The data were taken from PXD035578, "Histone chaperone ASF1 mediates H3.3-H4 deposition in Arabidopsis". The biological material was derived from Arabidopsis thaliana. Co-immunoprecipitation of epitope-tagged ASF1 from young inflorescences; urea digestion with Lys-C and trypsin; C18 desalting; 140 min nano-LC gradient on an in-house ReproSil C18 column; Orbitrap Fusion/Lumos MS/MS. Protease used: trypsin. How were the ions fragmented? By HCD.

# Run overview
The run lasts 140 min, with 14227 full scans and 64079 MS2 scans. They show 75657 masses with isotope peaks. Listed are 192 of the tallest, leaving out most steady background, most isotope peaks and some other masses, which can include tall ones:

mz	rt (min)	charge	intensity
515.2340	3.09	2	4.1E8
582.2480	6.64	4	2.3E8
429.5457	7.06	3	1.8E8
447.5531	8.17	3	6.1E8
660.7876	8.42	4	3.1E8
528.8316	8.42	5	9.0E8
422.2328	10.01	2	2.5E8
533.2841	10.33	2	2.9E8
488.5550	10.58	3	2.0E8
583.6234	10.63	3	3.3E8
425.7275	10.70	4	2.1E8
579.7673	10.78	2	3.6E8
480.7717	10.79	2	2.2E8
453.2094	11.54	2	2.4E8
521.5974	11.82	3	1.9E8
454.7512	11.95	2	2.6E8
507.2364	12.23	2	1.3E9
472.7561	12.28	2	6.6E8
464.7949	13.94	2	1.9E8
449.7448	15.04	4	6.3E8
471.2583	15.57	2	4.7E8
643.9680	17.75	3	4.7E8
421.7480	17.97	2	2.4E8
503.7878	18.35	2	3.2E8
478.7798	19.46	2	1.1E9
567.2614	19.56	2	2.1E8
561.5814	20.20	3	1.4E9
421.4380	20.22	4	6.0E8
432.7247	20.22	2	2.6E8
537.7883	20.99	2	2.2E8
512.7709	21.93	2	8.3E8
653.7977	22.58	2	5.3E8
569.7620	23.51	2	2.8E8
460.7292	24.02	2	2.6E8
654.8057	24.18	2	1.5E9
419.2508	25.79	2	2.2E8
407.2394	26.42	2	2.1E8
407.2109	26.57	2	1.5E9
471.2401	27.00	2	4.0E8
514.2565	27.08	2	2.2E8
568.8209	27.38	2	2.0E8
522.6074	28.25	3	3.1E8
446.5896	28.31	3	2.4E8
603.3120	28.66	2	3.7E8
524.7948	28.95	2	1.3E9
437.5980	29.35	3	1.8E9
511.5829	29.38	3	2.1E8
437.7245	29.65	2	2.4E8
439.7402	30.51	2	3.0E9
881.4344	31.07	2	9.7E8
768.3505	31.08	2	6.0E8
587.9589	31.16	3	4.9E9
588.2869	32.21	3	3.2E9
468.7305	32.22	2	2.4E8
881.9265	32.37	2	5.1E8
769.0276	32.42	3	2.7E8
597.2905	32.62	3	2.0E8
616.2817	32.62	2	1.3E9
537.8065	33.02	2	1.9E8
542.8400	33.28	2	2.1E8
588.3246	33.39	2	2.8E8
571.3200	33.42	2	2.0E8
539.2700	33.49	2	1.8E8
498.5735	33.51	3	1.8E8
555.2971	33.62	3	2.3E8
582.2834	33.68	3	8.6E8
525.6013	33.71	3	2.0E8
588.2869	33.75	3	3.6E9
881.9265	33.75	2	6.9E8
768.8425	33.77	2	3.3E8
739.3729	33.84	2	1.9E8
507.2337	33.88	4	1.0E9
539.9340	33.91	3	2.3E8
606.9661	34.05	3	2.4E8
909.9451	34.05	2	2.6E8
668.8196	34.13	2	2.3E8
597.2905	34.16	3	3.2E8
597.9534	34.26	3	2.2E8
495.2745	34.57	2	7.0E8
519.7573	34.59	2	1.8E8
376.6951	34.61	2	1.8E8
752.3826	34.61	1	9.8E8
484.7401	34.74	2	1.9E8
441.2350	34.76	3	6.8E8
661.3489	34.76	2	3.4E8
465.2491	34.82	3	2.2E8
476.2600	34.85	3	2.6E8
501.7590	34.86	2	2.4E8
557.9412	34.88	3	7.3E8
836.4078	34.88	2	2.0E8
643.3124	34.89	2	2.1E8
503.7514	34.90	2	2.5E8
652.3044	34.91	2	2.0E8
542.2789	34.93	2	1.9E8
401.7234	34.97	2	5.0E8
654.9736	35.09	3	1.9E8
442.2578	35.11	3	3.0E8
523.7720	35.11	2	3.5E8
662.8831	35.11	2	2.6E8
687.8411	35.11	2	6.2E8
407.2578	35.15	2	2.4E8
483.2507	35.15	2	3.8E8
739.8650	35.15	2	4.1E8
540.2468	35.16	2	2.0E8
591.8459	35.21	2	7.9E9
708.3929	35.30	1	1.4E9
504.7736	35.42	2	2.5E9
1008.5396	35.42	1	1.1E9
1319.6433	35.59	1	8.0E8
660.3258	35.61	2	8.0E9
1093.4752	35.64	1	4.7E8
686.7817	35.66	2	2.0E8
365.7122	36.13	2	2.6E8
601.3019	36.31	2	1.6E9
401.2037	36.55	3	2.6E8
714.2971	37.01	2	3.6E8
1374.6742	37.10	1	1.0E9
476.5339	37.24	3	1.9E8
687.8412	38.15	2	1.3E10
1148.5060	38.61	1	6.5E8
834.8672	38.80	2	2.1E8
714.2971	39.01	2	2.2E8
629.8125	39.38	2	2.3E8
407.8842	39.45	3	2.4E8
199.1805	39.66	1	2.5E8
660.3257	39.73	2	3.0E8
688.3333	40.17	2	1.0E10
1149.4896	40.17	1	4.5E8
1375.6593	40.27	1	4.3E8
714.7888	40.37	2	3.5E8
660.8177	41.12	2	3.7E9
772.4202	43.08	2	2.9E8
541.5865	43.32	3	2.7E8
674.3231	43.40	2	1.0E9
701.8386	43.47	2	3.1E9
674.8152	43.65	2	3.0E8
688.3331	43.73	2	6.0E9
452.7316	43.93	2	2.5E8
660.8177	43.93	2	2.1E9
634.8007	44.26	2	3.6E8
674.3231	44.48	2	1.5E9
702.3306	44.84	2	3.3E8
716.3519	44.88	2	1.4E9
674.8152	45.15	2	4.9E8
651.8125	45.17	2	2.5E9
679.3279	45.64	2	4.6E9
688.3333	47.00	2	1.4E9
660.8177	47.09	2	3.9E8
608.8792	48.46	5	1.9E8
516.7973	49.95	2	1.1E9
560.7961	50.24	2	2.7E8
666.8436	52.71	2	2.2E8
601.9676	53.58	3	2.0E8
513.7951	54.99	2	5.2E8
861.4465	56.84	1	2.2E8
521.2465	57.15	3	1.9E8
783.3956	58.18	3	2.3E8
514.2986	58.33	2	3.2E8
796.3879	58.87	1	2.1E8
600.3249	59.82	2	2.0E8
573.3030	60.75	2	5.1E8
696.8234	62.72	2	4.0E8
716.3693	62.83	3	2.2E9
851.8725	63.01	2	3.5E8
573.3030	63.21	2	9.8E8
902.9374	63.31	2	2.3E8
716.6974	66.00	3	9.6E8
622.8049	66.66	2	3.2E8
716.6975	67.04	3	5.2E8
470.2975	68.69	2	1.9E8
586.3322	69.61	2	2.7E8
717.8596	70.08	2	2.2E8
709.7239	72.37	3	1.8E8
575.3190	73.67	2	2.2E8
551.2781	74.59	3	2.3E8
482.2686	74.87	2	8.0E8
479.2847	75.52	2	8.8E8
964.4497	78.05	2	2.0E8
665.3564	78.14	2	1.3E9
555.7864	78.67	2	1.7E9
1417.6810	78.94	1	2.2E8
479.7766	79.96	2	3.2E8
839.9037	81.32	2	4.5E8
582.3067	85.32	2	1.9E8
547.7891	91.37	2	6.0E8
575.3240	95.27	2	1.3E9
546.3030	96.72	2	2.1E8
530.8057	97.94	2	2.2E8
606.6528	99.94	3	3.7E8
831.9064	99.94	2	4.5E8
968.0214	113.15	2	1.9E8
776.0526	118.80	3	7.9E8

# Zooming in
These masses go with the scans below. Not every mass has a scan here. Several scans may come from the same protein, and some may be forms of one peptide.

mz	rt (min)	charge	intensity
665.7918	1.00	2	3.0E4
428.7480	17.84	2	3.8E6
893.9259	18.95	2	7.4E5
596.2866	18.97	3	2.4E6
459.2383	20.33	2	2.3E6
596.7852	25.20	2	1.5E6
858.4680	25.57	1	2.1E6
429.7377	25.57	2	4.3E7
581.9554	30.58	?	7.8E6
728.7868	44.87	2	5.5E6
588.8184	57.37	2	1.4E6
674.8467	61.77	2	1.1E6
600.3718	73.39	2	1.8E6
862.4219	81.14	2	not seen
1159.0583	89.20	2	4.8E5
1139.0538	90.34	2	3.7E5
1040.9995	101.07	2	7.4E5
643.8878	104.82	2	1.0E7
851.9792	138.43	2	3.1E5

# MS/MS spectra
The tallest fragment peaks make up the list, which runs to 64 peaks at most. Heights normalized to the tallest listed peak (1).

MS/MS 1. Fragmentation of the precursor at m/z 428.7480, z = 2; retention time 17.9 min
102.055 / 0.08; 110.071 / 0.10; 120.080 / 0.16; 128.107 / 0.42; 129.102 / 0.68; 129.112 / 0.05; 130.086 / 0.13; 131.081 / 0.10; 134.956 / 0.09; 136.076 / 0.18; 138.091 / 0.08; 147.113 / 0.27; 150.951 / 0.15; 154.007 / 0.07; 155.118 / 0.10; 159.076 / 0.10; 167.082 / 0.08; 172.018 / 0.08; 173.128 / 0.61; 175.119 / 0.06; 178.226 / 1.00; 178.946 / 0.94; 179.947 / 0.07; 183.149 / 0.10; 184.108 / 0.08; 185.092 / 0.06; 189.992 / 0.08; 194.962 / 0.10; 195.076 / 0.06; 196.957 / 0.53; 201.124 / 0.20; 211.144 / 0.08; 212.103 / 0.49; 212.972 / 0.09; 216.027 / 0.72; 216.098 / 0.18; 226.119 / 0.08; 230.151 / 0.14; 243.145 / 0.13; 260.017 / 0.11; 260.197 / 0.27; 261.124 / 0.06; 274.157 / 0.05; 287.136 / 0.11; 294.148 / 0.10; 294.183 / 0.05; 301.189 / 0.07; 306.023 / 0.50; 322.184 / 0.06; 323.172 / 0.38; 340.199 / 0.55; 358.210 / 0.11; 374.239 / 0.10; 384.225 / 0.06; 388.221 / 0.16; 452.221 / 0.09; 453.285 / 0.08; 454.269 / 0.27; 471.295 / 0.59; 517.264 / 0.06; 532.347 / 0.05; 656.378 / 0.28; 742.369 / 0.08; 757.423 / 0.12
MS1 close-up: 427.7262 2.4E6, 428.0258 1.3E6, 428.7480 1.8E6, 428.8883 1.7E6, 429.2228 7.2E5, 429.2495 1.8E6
Best candidate: VTGGAPNKL
Conf.: confident, 99%
From: Large ribosomal subunit protein uL29w (RPL35D, Q9LZ41) (or a close relative)
Assignments:
173.13,a2
201.12,b2
230.15,a3
260.20,y2
374.24,y3
453.29,y4-H2O
454.27,y4-NH3
471.30,y4
656.38,y7
757.42,y8

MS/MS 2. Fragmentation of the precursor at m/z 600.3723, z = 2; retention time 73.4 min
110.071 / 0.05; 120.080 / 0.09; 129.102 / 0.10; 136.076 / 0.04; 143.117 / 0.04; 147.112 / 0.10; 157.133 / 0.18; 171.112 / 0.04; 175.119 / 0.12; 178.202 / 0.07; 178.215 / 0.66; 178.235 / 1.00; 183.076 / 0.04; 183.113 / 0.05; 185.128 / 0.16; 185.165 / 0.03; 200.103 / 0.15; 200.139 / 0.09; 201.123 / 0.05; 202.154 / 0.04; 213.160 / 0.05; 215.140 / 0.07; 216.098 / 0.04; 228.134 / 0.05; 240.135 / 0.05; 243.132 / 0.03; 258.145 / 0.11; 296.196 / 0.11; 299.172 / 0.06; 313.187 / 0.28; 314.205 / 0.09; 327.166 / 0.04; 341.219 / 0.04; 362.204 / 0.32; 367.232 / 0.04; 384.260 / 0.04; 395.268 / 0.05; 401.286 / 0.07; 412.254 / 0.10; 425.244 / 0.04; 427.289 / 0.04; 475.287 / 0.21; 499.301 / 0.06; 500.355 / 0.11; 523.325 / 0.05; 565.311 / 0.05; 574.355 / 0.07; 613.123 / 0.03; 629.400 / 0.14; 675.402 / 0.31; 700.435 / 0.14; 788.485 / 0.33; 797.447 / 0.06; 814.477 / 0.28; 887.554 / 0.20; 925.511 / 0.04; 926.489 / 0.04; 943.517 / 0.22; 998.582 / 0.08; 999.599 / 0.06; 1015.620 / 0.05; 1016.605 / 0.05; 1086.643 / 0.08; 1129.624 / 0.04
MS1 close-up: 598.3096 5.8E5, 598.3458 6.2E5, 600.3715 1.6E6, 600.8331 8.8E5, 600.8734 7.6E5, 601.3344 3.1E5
Best candidate: IAQVLTVISQK
Conf.: confident, 99%
From: Large ribosomal subunit protein uL29w (RPL35D, Q9LZ41) (or a close relative)
Assignments:
129.10,y1-H2O
147.11,y1
157.13,a2
185.13,b2
258.15,y2-NH3
296.20,VLT-H2O internal
299.17,AQV internal
313.19,b3
314.21,VLT internal
341.22,QVL internal
362.20,y3
384.26,a4
412.25,b4
427.29,LTVI internal
475.29,y4
499.30,y9-H2O++
574.36,y5
675.40,y6
788.49,y7
887.55,y8
998.58,y9-NH3
1015.62,y9
1086.64,y10

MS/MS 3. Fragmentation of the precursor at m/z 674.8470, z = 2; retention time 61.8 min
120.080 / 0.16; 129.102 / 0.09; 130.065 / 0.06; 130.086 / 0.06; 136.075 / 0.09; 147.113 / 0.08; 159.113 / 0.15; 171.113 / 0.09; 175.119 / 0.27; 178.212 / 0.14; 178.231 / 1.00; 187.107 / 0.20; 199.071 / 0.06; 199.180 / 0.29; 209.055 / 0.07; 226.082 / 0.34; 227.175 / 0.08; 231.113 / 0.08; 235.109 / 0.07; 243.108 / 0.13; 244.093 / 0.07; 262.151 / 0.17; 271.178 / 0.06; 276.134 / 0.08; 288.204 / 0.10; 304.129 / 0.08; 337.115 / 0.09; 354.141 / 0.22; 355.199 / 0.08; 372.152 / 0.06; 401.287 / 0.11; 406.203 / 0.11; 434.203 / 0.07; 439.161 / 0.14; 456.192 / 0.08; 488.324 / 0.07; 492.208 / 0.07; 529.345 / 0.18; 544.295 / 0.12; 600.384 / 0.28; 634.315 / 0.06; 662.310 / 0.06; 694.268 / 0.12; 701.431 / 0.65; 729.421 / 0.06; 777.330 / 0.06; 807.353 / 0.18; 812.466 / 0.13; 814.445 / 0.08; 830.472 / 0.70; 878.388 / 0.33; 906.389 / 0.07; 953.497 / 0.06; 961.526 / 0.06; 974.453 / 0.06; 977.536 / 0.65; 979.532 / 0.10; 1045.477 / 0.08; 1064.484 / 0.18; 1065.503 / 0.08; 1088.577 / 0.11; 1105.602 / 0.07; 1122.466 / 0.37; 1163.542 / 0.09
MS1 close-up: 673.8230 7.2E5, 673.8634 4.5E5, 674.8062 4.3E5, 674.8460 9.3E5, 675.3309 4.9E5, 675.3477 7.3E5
Best candidate: ENQFETAQIIR
Conf.: confident, 99%
From: DExH-box ATP-dependent RNA helicase DExH2 (NIH, F4IDQ6)
Assignments:
120.08,immonium F
175.12,y1
199.18,II-CO internal
226.08,b2-H2O
227.18,II internal
243.11,NQ internal
244.09,b2
271.18,y2-NH3
276.13,QF internal
288.20,y2
354.14,b3-H2O
372.15,b3
401.29,y3
529.35,y4
544.30,y9-H2O++
600.38,y5
701.43,y6
812.47,y7-H2O
830.47,y7
977.54,y8
1088.58,y9-NH3
1105.60,y9
Probably co-isolated: SVVSVALSDDDSR, 2+, precursor 675.33. Ions: b2 187.11, y2 262.15, y4 492.21, y6 694.27, y7 807.35, y8 878.39, y10 1064.48

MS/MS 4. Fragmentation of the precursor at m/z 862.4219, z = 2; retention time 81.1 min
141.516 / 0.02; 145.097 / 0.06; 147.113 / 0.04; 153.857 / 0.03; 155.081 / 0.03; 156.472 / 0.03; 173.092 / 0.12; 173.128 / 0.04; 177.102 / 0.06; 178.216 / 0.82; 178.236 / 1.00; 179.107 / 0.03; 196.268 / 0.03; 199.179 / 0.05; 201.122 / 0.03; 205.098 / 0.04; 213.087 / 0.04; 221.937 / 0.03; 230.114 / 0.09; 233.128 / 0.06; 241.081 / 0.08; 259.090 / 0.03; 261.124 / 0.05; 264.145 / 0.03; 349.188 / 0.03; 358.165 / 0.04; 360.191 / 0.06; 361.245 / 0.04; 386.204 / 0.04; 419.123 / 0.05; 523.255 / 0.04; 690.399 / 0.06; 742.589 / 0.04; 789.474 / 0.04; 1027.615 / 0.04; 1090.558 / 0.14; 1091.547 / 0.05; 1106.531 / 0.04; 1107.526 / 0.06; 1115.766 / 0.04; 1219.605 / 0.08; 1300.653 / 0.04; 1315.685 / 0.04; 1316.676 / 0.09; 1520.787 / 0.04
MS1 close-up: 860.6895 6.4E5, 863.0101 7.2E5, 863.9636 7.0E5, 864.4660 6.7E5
Best candidate: TAGFQEGDEVSLETLK
Conf.: confident, 99%
From: Large ribosomal subunit protein uL15c (RPL15, P25873)
Assignments:
145.10,a2
147.11,y1
155.08,b2-H2O
173.09,b2
230.11,b3
361.25,y3
690.40,y6
789.47,y7
1090.56,y10
1219.61,y11

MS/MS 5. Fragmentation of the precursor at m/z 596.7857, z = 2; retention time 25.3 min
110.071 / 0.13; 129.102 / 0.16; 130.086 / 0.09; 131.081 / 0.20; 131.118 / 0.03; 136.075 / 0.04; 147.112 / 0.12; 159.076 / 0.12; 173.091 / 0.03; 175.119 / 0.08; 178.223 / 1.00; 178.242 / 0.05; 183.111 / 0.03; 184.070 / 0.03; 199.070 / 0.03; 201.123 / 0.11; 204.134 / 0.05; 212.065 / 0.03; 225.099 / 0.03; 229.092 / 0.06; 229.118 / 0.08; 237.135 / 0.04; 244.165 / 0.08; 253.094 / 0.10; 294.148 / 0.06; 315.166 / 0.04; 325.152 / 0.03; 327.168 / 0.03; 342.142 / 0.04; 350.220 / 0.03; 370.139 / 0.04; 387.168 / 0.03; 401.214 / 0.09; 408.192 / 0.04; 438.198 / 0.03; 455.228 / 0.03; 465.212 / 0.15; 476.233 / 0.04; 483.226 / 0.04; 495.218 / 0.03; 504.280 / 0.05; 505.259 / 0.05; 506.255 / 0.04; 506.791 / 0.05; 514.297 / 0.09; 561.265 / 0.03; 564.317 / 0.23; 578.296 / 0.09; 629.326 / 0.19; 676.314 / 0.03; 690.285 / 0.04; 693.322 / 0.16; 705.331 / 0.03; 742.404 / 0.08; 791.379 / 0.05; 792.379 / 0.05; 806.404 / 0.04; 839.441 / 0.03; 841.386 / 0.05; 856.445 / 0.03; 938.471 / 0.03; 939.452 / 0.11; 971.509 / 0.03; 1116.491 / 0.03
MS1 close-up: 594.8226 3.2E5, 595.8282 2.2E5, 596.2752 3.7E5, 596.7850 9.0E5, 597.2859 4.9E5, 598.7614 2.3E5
Best candidate: SANNLDLGNM[+15.9949]K
Conf.: confident, 99%
From: DExH-box ATP-dependent RNA helicase DExH2 (NIH, F4IDQ6)
Assignments:
129.10,y1-H2O
130.09,y1-NH3
131.08,a2
147.11,y1
159.08,b2
294.15,y2
370.14,b4-NH3
401.21,y4-CH4SO
408.19,y3
465.21,y4
514.30,y5-CH4SO
561.27,y5-NH3
578.30,y5
629.33,y6-CH4SO
693.32,y6
742.40,y7-CH4SO
806.40,y7

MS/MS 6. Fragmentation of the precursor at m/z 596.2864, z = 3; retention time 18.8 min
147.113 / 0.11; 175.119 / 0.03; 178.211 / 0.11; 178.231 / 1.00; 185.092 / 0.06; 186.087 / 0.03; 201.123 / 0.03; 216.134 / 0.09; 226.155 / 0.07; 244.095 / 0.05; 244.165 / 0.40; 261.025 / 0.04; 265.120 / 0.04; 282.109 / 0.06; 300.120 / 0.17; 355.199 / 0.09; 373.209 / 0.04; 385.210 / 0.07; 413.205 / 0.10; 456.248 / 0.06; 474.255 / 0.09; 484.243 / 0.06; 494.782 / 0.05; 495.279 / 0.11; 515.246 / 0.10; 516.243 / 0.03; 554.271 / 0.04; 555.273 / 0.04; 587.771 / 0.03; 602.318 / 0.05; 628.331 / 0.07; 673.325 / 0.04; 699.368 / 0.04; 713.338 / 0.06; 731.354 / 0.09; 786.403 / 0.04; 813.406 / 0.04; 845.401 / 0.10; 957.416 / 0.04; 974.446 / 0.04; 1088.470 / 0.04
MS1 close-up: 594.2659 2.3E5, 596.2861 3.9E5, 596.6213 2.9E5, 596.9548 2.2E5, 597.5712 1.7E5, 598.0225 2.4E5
Best candidate: SKPSDLANENEQTEPK
Conf.: confident, 99%
From: DExH-box ATP-dependent RNA helicase DExH2 (NIH, F4IDQ6)
Assignments:
147.11,y1
185.09,PS internal
186.09,AN internal
216.13,b2
226.16,y2-H2O
244.10,NE internal
244.17,y2
282.11,PSD-H2O internal
300.12,PSD internal
355.20,y3-H2O
373.21,y3
413.21,PSDL internal
456.25,y4-H2O
474.26,y4
484.24,PSDLA internal
515.25,b5
602.32,y5
628.33,b6
699.37,b7
713.34,y6-H2O
731.35,y6
813.41,b8
845.40,y7
957.42,y8-NH3
974.45,y8

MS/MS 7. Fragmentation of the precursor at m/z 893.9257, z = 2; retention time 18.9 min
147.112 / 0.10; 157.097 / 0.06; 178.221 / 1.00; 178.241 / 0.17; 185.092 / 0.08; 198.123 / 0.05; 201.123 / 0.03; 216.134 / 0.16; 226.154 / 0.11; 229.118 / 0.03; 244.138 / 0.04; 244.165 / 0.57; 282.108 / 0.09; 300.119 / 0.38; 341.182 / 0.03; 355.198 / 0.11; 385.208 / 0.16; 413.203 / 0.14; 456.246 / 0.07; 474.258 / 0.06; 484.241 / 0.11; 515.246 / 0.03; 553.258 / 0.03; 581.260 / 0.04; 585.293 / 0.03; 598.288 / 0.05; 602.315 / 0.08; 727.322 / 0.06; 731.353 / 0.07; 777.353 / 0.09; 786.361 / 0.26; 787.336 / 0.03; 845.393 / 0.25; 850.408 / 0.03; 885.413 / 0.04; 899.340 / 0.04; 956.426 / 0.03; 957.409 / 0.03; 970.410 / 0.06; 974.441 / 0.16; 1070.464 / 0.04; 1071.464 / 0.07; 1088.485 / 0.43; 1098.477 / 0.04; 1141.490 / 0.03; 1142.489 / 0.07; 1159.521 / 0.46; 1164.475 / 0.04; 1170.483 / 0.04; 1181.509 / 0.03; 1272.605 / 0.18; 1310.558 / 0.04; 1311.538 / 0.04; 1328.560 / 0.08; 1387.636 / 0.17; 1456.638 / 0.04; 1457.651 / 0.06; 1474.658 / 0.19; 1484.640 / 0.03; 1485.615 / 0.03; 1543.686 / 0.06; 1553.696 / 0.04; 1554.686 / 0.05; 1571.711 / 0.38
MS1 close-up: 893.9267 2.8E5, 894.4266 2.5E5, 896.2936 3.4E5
Same neutral mass as scan 6, in a different charge state and at about the same time. Recurring here: scan 6's b5, y1, y2, y4, y5, y6, y7 and y8.
Best candidate: SKPSDLANENEQTEPK
Conf.: confident, 99%
From: DExH-box ATP-dependent RNA helicase DExH2 (NIH, F4IDQ6)
Assignments:
147.11,y1
157.10,PS-CO internal
185.09,PS internal
198.12,b2-H2O
201.12,DL-CO internal
216.13,b2
226.15,y2-H2O
229.12,DL internal
244.17,y2
282.11,PSD-H2O internal
300.12,PSD internal
355.20,y3-H2O
413.20,PSDL internal
456.25,y4-H2O
474.26,y4
484.24,PSDLA internal
515.25,b5
585.29,y5-NH3
602.32,y5
731.35,y6
777.35,y14-H2O++
786.36,y14++
845.39,y7
850.41,y15++
885.41,prec-NH3++
956.43,y8-H2O
957.41,y8-NH3
974.44,y8
1070.46,y9-H2O
1071.46,y9-NH3
1088.49,y9
1142.49,y10-NH3
1159.52,y10
1272.61,y11
1387.64,y12
1474.66,y13
1543.69,b14
1553.70,y14-H2O
1554.69,y14-NH3
1571.71,y14

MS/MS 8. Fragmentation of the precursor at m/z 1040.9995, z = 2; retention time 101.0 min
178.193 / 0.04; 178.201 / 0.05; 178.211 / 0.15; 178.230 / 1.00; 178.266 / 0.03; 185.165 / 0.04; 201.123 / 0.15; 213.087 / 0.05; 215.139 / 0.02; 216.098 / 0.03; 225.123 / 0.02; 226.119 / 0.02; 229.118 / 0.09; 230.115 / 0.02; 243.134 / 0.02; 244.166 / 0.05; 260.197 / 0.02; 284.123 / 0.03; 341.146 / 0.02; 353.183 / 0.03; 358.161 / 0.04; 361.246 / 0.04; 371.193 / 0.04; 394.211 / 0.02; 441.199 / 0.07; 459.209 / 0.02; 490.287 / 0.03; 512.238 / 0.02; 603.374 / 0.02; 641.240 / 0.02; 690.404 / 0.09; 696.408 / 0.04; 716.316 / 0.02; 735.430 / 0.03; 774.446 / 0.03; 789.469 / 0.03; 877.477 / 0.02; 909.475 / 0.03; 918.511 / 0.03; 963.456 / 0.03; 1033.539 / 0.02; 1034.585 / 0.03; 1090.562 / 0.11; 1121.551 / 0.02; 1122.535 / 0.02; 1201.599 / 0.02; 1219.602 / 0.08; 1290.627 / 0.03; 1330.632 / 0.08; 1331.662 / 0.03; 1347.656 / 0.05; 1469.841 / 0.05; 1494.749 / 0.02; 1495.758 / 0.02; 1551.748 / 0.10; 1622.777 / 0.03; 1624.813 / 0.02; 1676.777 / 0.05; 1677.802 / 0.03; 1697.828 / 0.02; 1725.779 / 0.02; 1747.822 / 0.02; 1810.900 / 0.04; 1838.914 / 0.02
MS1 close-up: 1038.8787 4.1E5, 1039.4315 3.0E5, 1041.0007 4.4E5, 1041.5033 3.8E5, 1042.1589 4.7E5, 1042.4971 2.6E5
Against scan 4, the neutral mass is about 357.16 Da heavier. The peaks in common include scan 4's y3, y6, y7, y10 and y11.
Best candidate: DIETAGFQEGDEVSLETLK
Conf.: confident, 99%
From: Large ribosomal subunit protein uL15c (RPL15, P25873)
Assignments:
201.12,a2
229.12,b2
230.12,TAG internal
260.20,y2
358.16,b3
361.25,y3
441.20,b4-H2O
459.21,b4
490.29,y4
512.24,b5-H2O
603.37,y5
690.40,y6
716.32,b7-H2O
789.47,y7
918.51,y8
1033.54,y9
1090.56,y10
1201.60,y11-H2O
1219.60,y11
1330.63,y12-NH3
1347.66,y12
1494.75,y13
1495.76,y13 13C
1551.75,y14
1622.78,y15

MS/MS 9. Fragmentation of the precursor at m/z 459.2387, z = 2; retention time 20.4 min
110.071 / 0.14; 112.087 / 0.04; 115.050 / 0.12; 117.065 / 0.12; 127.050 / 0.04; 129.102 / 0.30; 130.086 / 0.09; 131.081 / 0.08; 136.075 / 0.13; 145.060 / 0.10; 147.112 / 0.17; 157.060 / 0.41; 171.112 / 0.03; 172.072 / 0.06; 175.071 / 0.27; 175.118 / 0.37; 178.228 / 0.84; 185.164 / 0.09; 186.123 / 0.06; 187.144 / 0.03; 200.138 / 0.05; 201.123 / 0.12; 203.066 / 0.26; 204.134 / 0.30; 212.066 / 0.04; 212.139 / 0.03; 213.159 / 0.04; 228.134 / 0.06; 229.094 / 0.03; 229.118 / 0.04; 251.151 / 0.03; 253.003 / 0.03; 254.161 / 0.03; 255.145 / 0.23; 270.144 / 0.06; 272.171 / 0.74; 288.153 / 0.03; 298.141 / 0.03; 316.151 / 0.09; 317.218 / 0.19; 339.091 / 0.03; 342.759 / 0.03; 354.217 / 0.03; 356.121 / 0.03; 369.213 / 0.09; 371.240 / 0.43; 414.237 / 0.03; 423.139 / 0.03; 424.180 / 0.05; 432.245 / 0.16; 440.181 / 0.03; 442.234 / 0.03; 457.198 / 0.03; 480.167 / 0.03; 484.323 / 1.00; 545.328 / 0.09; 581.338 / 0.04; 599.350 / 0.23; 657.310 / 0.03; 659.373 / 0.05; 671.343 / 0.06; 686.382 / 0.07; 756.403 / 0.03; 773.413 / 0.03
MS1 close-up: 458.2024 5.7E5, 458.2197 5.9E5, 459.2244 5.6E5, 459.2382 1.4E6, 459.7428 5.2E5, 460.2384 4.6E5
Best candidate: SGNNLDLGK
Conf.: confident, 99%
From: DExH-box ATP-dependent RNA helicase DExH2 (NIH, F4IDQ6)
Assignments:
117.07,a2
127.05,b2-H2O
129.10,y1-H2O
130.09,y1-NH3
145.06,b2
147.11,y1
186.12,y2-H2O
204.13,y2
317.22,y3
356.12,b4-NH3
414.24,y4-H2O
432.25,y4
545.33,y5
659.37,y6
773.41,y7

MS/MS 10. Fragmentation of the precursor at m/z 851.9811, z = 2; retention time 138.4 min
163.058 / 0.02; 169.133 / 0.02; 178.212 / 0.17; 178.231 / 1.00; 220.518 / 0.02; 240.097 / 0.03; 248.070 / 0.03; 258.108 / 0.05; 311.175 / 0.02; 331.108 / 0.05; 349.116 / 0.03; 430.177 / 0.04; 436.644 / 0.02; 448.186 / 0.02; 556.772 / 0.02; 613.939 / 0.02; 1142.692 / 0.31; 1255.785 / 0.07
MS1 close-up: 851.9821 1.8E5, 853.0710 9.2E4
Best candidate: SC[+57.0215]TVLPTIPVLLFSR
Conf.: probable, 90%
From: DExH-box ATP-dependent RNA helicase DExH2 (NIH, F4IDQ6)
Assignments:
248.07,b2
331.11,b3-H2O
349.12,b3
430.18,b4-H2O
448.19,b4
1142.69,y10
1255.79,y11

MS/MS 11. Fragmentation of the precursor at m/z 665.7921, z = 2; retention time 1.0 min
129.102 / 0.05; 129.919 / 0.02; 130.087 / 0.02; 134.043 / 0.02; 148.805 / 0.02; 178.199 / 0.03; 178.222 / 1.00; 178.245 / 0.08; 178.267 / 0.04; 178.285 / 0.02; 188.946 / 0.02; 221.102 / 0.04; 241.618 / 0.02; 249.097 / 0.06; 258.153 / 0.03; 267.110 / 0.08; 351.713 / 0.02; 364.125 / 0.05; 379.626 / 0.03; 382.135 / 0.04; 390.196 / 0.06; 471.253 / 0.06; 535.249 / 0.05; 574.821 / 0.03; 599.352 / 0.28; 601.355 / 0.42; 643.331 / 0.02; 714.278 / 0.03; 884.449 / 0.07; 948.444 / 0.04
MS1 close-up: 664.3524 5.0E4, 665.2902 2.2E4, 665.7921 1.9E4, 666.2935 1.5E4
Best candidate: EHDPNTTPM[+15.9949]GSK picked at isotope +1
Conf.: likely, 80%
From: DExH-box ATP-dependent RNA helicase DExH2 (NIH, F4IDQ6), if the peptide is right
Assignments:
129.10,y1-H2O
130.09,y1-NH3
249.10,b2-H2O
267.11,b2
364.13,b3-H2O
382.14,b3
471.25,y5-CH4SO
535.25,y5
884.45,y9-CH4SO
948.44,y9

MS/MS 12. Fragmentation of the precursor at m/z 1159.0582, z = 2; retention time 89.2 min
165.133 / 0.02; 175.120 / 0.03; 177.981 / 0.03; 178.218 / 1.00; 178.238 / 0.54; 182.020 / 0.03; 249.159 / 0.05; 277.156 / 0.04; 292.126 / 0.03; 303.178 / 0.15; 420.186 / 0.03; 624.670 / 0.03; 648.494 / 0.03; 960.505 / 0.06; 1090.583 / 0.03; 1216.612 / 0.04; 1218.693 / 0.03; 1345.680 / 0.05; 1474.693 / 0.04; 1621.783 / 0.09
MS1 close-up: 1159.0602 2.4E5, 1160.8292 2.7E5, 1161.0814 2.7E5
Best candidate: IYYQQFEEQQTQSLIDQR
Conf.: probable, 90%
From: U1 small nuclear ribonucleoprotein C (At4g03120, Q56XE4)
Assignments:
175.12,y1
249.16,a2
277.16,b2
303.18,y2
420.19,YQQ internal
960.51,y8
1216.61,y10
1345.68,y11
1474.69,y12
1621.78,y13

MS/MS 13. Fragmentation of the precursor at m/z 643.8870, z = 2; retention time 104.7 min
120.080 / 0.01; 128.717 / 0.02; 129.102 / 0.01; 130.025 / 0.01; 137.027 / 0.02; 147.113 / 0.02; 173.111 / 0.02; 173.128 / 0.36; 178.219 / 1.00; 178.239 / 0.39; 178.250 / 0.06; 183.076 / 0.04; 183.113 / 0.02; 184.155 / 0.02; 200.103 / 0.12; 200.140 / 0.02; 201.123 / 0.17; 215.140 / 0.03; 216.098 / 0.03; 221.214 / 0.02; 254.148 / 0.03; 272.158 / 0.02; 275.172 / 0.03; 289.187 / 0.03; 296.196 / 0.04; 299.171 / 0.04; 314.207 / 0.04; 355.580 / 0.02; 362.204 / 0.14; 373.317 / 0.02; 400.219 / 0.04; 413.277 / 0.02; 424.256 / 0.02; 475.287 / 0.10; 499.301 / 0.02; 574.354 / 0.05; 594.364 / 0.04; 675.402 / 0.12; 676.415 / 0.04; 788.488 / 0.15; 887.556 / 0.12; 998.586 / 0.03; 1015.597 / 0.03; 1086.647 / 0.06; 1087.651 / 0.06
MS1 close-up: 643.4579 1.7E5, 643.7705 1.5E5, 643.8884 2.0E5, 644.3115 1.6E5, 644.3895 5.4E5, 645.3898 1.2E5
Relative to scan 2, the neutral mass is about 87.03 Da heavier. Shared peaks include scan 2's y1, y3, y4, y5, y6, y7, y8 and y10. Shifted by that mass: that scan's b2 to 272.16 (b3 here), b3 to 400.22 (b4 here).
Best candidate: SIAQVLTVISQK
Conf.: confident, 99%
From: Large ribosomal subunit protein uL29w (RPL35D, Q9LZ41) (or a close relative)
Assignments:
129.10,y1-H2O
147.11,y1
173.13,a2
183.11,b2-H2O
200.10,AQ internal
201.12,b2
215.14,LT internal
216.10,SQ internal
254.15,b3-H2O
272.16,b3
275.17,y2
296.20,VLT-H2O internal
299.17,AQV internal
314.21,VLT internal
362.20,y3
400.22,b4
413.28,VLTV internal
475.29,y4
499.30,y9-H2O++
574.35,y5
594.36,b6-H2O
675.40,y6
788.49,y7
887.56,y8
998.59,y9-NH3
1086.65,y10
1087.65,y10 13C

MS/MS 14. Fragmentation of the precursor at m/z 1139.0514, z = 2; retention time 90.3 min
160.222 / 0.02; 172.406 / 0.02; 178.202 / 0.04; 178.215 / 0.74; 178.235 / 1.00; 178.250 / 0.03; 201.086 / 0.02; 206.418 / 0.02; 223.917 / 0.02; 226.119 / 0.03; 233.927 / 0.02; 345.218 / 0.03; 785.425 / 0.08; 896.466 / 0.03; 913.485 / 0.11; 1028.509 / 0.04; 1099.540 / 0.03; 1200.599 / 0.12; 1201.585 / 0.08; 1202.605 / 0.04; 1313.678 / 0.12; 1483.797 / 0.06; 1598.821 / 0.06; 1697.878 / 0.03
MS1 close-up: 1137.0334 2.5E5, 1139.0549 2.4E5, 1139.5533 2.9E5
Best candidate: TYDAEVDGLITADQPQTNLGR
Conf.: confident, 99%
From: RNI-like superfamily protein (MFC19.17, Q9FHI6)
Assignments:
345.22,y3
785.43,y7
896.47,y8-NH3
913.49,y8
1028.51,y9
1099.54,y10
1200.60,y11
1313.68,y12
1483.80,y14
1598.82,y15
1697.88,y16

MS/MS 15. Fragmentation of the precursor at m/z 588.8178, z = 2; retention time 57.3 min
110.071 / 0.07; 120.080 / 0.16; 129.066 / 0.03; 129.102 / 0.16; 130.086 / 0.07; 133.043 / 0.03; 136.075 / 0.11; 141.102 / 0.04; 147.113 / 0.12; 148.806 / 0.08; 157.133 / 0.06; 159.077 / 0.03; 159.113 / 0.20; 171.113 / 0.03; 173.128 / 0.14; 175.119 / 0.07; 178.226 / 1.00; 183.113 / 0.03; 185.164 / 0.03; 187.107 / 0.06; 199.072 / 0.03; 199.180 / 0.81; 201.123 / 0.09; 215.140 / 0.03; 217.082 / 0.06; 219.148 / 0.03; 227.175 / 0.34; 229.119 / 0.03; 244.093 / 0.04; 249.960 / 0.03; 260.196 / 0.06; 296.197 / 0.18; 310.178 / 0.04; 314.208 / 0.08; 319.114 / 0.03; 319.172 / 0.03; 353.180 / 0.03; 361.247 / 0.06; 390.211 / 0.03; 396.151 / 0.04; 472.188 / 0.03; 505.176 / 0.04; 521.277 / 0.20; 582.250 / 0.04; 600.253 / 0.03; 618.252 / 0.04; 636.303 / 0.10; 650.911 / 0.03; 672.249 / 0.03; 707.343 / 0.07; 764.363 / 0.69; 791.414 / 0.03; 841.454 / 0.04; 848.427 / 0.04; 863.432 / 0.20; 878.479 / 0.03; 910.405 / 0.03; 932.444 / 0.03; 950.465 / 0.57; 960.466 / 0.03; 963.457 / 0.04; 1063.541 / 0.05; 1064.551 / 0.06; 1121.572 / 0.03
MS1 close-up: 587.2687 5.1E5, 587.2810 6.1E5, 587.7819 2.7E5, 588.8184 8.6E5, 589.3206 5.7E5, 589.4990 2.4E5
Best candidate: LLSVGADC[+57.0215]TLK
Conf.: confident, 99%
From: DExH-box ATP-dependent RNA helicase DExH2 (NIH, F4IDQ6)
Assignments:
129.07,GA internal
129.10,y1-H2O
130.09,y1-NH3
133.04,immonium C(cam)
147.11,y1
159.11,SV-CO internal
173.13,LS-CO internal
183.11,LS-H2O internal
187.11,SV internal
199.18,a2
201.12,LS internal
215.14,TL internal
227.18,b2
244.09,GAD internal
260.20,y2
296.20,b3-H2O
314.21,b3
361.25,y3
521.28,y4
636.30,y5
707.34,y6
764.36,y7
863.43,y8
932.44,y9-H2O
950.47,y9
1063.54,y10
1064.55,y10 13C

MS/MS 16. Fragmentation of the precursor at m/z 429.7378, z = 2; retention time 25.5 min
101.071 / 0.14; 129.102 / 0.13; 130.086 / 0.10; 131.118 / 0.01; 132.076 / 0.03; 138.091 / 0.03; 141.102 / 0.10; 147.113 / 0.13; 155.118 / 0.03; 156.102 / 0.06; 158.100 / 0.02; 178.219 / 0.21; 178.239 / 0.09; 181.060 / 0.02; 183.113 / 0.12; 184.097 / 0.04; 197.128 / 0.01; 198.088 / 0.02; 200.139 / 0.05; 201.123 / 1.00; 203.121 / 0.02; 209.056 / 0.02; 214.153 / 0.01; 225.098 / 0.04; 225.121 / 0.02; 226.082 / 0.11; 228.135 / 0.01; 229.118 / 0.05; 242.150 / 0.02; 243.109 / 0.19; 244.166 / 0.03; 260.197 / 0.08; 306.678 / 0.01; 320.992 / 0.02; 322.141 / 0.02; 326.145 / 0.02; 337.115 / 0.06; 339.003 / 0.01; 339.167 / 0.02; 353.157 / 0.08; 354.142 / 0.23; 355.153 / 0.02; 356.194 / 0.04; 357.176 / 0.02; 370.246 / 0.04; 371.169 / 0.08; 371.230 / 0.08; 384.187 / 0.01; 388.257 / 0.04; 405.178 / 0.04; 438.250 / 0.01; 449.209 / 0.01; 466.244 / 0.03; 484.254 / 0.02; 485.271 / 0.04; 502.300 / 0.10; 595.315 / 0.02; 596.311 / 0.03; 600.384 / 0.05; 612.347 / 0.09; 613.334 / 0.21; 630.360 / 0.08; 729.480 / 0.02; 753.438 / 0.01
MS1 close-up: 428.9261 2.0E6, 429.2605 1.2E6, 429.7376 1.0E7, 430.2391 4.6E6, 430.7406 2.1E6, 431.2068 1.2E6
Best candidate: DLQNQLK
Conf.: confident, 99%
From: Large ribosomal subunit protein uL29w (RPL35D, Q9LZ41) (or a close relative)
Assignments:
101.07,immonium Q
129.10,y1-H2O
130.09,y1-NH3
147.11,y1
201.12,a2
214.15,LQ-CO internal
229.12,b2
242.15,LQ internal
243.11,QN internal
260.20,y2
339.17,b3-H2O
356.19,LQN internal
357.18,b3
370.25,y3-H2O
371.17,QNQ internal
371.23,y3-NH3
388.26,y3
484.25,LQNQ internal
485.27,y4-NH3
502.30,y4
613.33,y5-NH3
630.36,y5

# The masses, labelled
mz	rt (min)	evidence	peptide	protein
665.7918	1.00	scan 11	EHDPNTTPM[+15.9949]GSK picked at isotope +1 (uncertain)	NIH, if the peptide is right
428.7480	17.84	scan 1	VTGGAPNKL	RPL35D (or a close relative)
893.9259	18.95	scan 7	SKPSDLANENEQTEPK	NIH
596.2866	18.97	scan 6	SKPSDLANENEQTEPK	NIH
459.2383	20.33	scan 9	SGNNLDLGK	NIH
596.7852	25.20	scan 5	SANNLDLGNM[+15.9949]K	NIH
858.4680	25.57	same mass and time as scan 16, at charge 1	DLQNQLK	RPL35D (or a close relative)
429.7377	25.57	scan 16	DLQNQLK	RPL35D (or a close relative)
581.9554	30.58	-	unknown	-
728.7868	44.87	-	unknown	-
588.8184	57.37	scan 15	LLSVGADC[+57.0215]TLK	NIH
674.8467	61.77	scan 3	ENQFETAQIIR	NIH
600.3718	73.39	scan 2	IAQVLTVISQK	RPL35D (or a close relative)
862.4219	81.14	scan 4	TAGFQEGDEVSLETLK	RPL15
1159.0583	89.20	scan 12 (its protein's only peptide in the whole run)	IYYQQFEEQQTQSLIDQR	At4g03120 (rests on one peptide)
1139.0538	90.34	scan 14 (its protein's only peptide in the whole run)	TYDAEVDGLITADQPQTNLGR	MFC19.17 (rests on one peptide)
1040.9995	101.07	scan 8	DIETAGFQEGDEVSLETLK	RPL15
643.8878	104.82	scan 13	SIAQVLTVISQK	RPL35D (or a close relative)
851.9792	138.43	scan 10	SC[+57.0215]TVLPTIPVLLFSR	NIH

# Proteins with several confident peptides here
- Scans 1, 2, 13 and 16: 4 peptides of Large ribosomal subunit protein uL29w (RPL35D, Q9LZ41). These scans cover residues 16-22, 36-44 and 53-64 of its 123 residues. Each could also come from a close relative.
- Scans 3, 5, 6, 7, 9, 10 and 15: 6 peptides of DExH-box ATP-dependent RNA helicase DExH2 (NIH, F4IDQ6). These scans cover residues 494-504, 518-528, 991-1005, 1363-1371 and 1375-1401 of its 1576 residues. Scan 11 may belong here too.
- Scans 4 and 8: 2 peptides of Large ribosomal subunit protein uL15c (RPL15, P25873). These scans cover residues 165-183 of its 277 residues.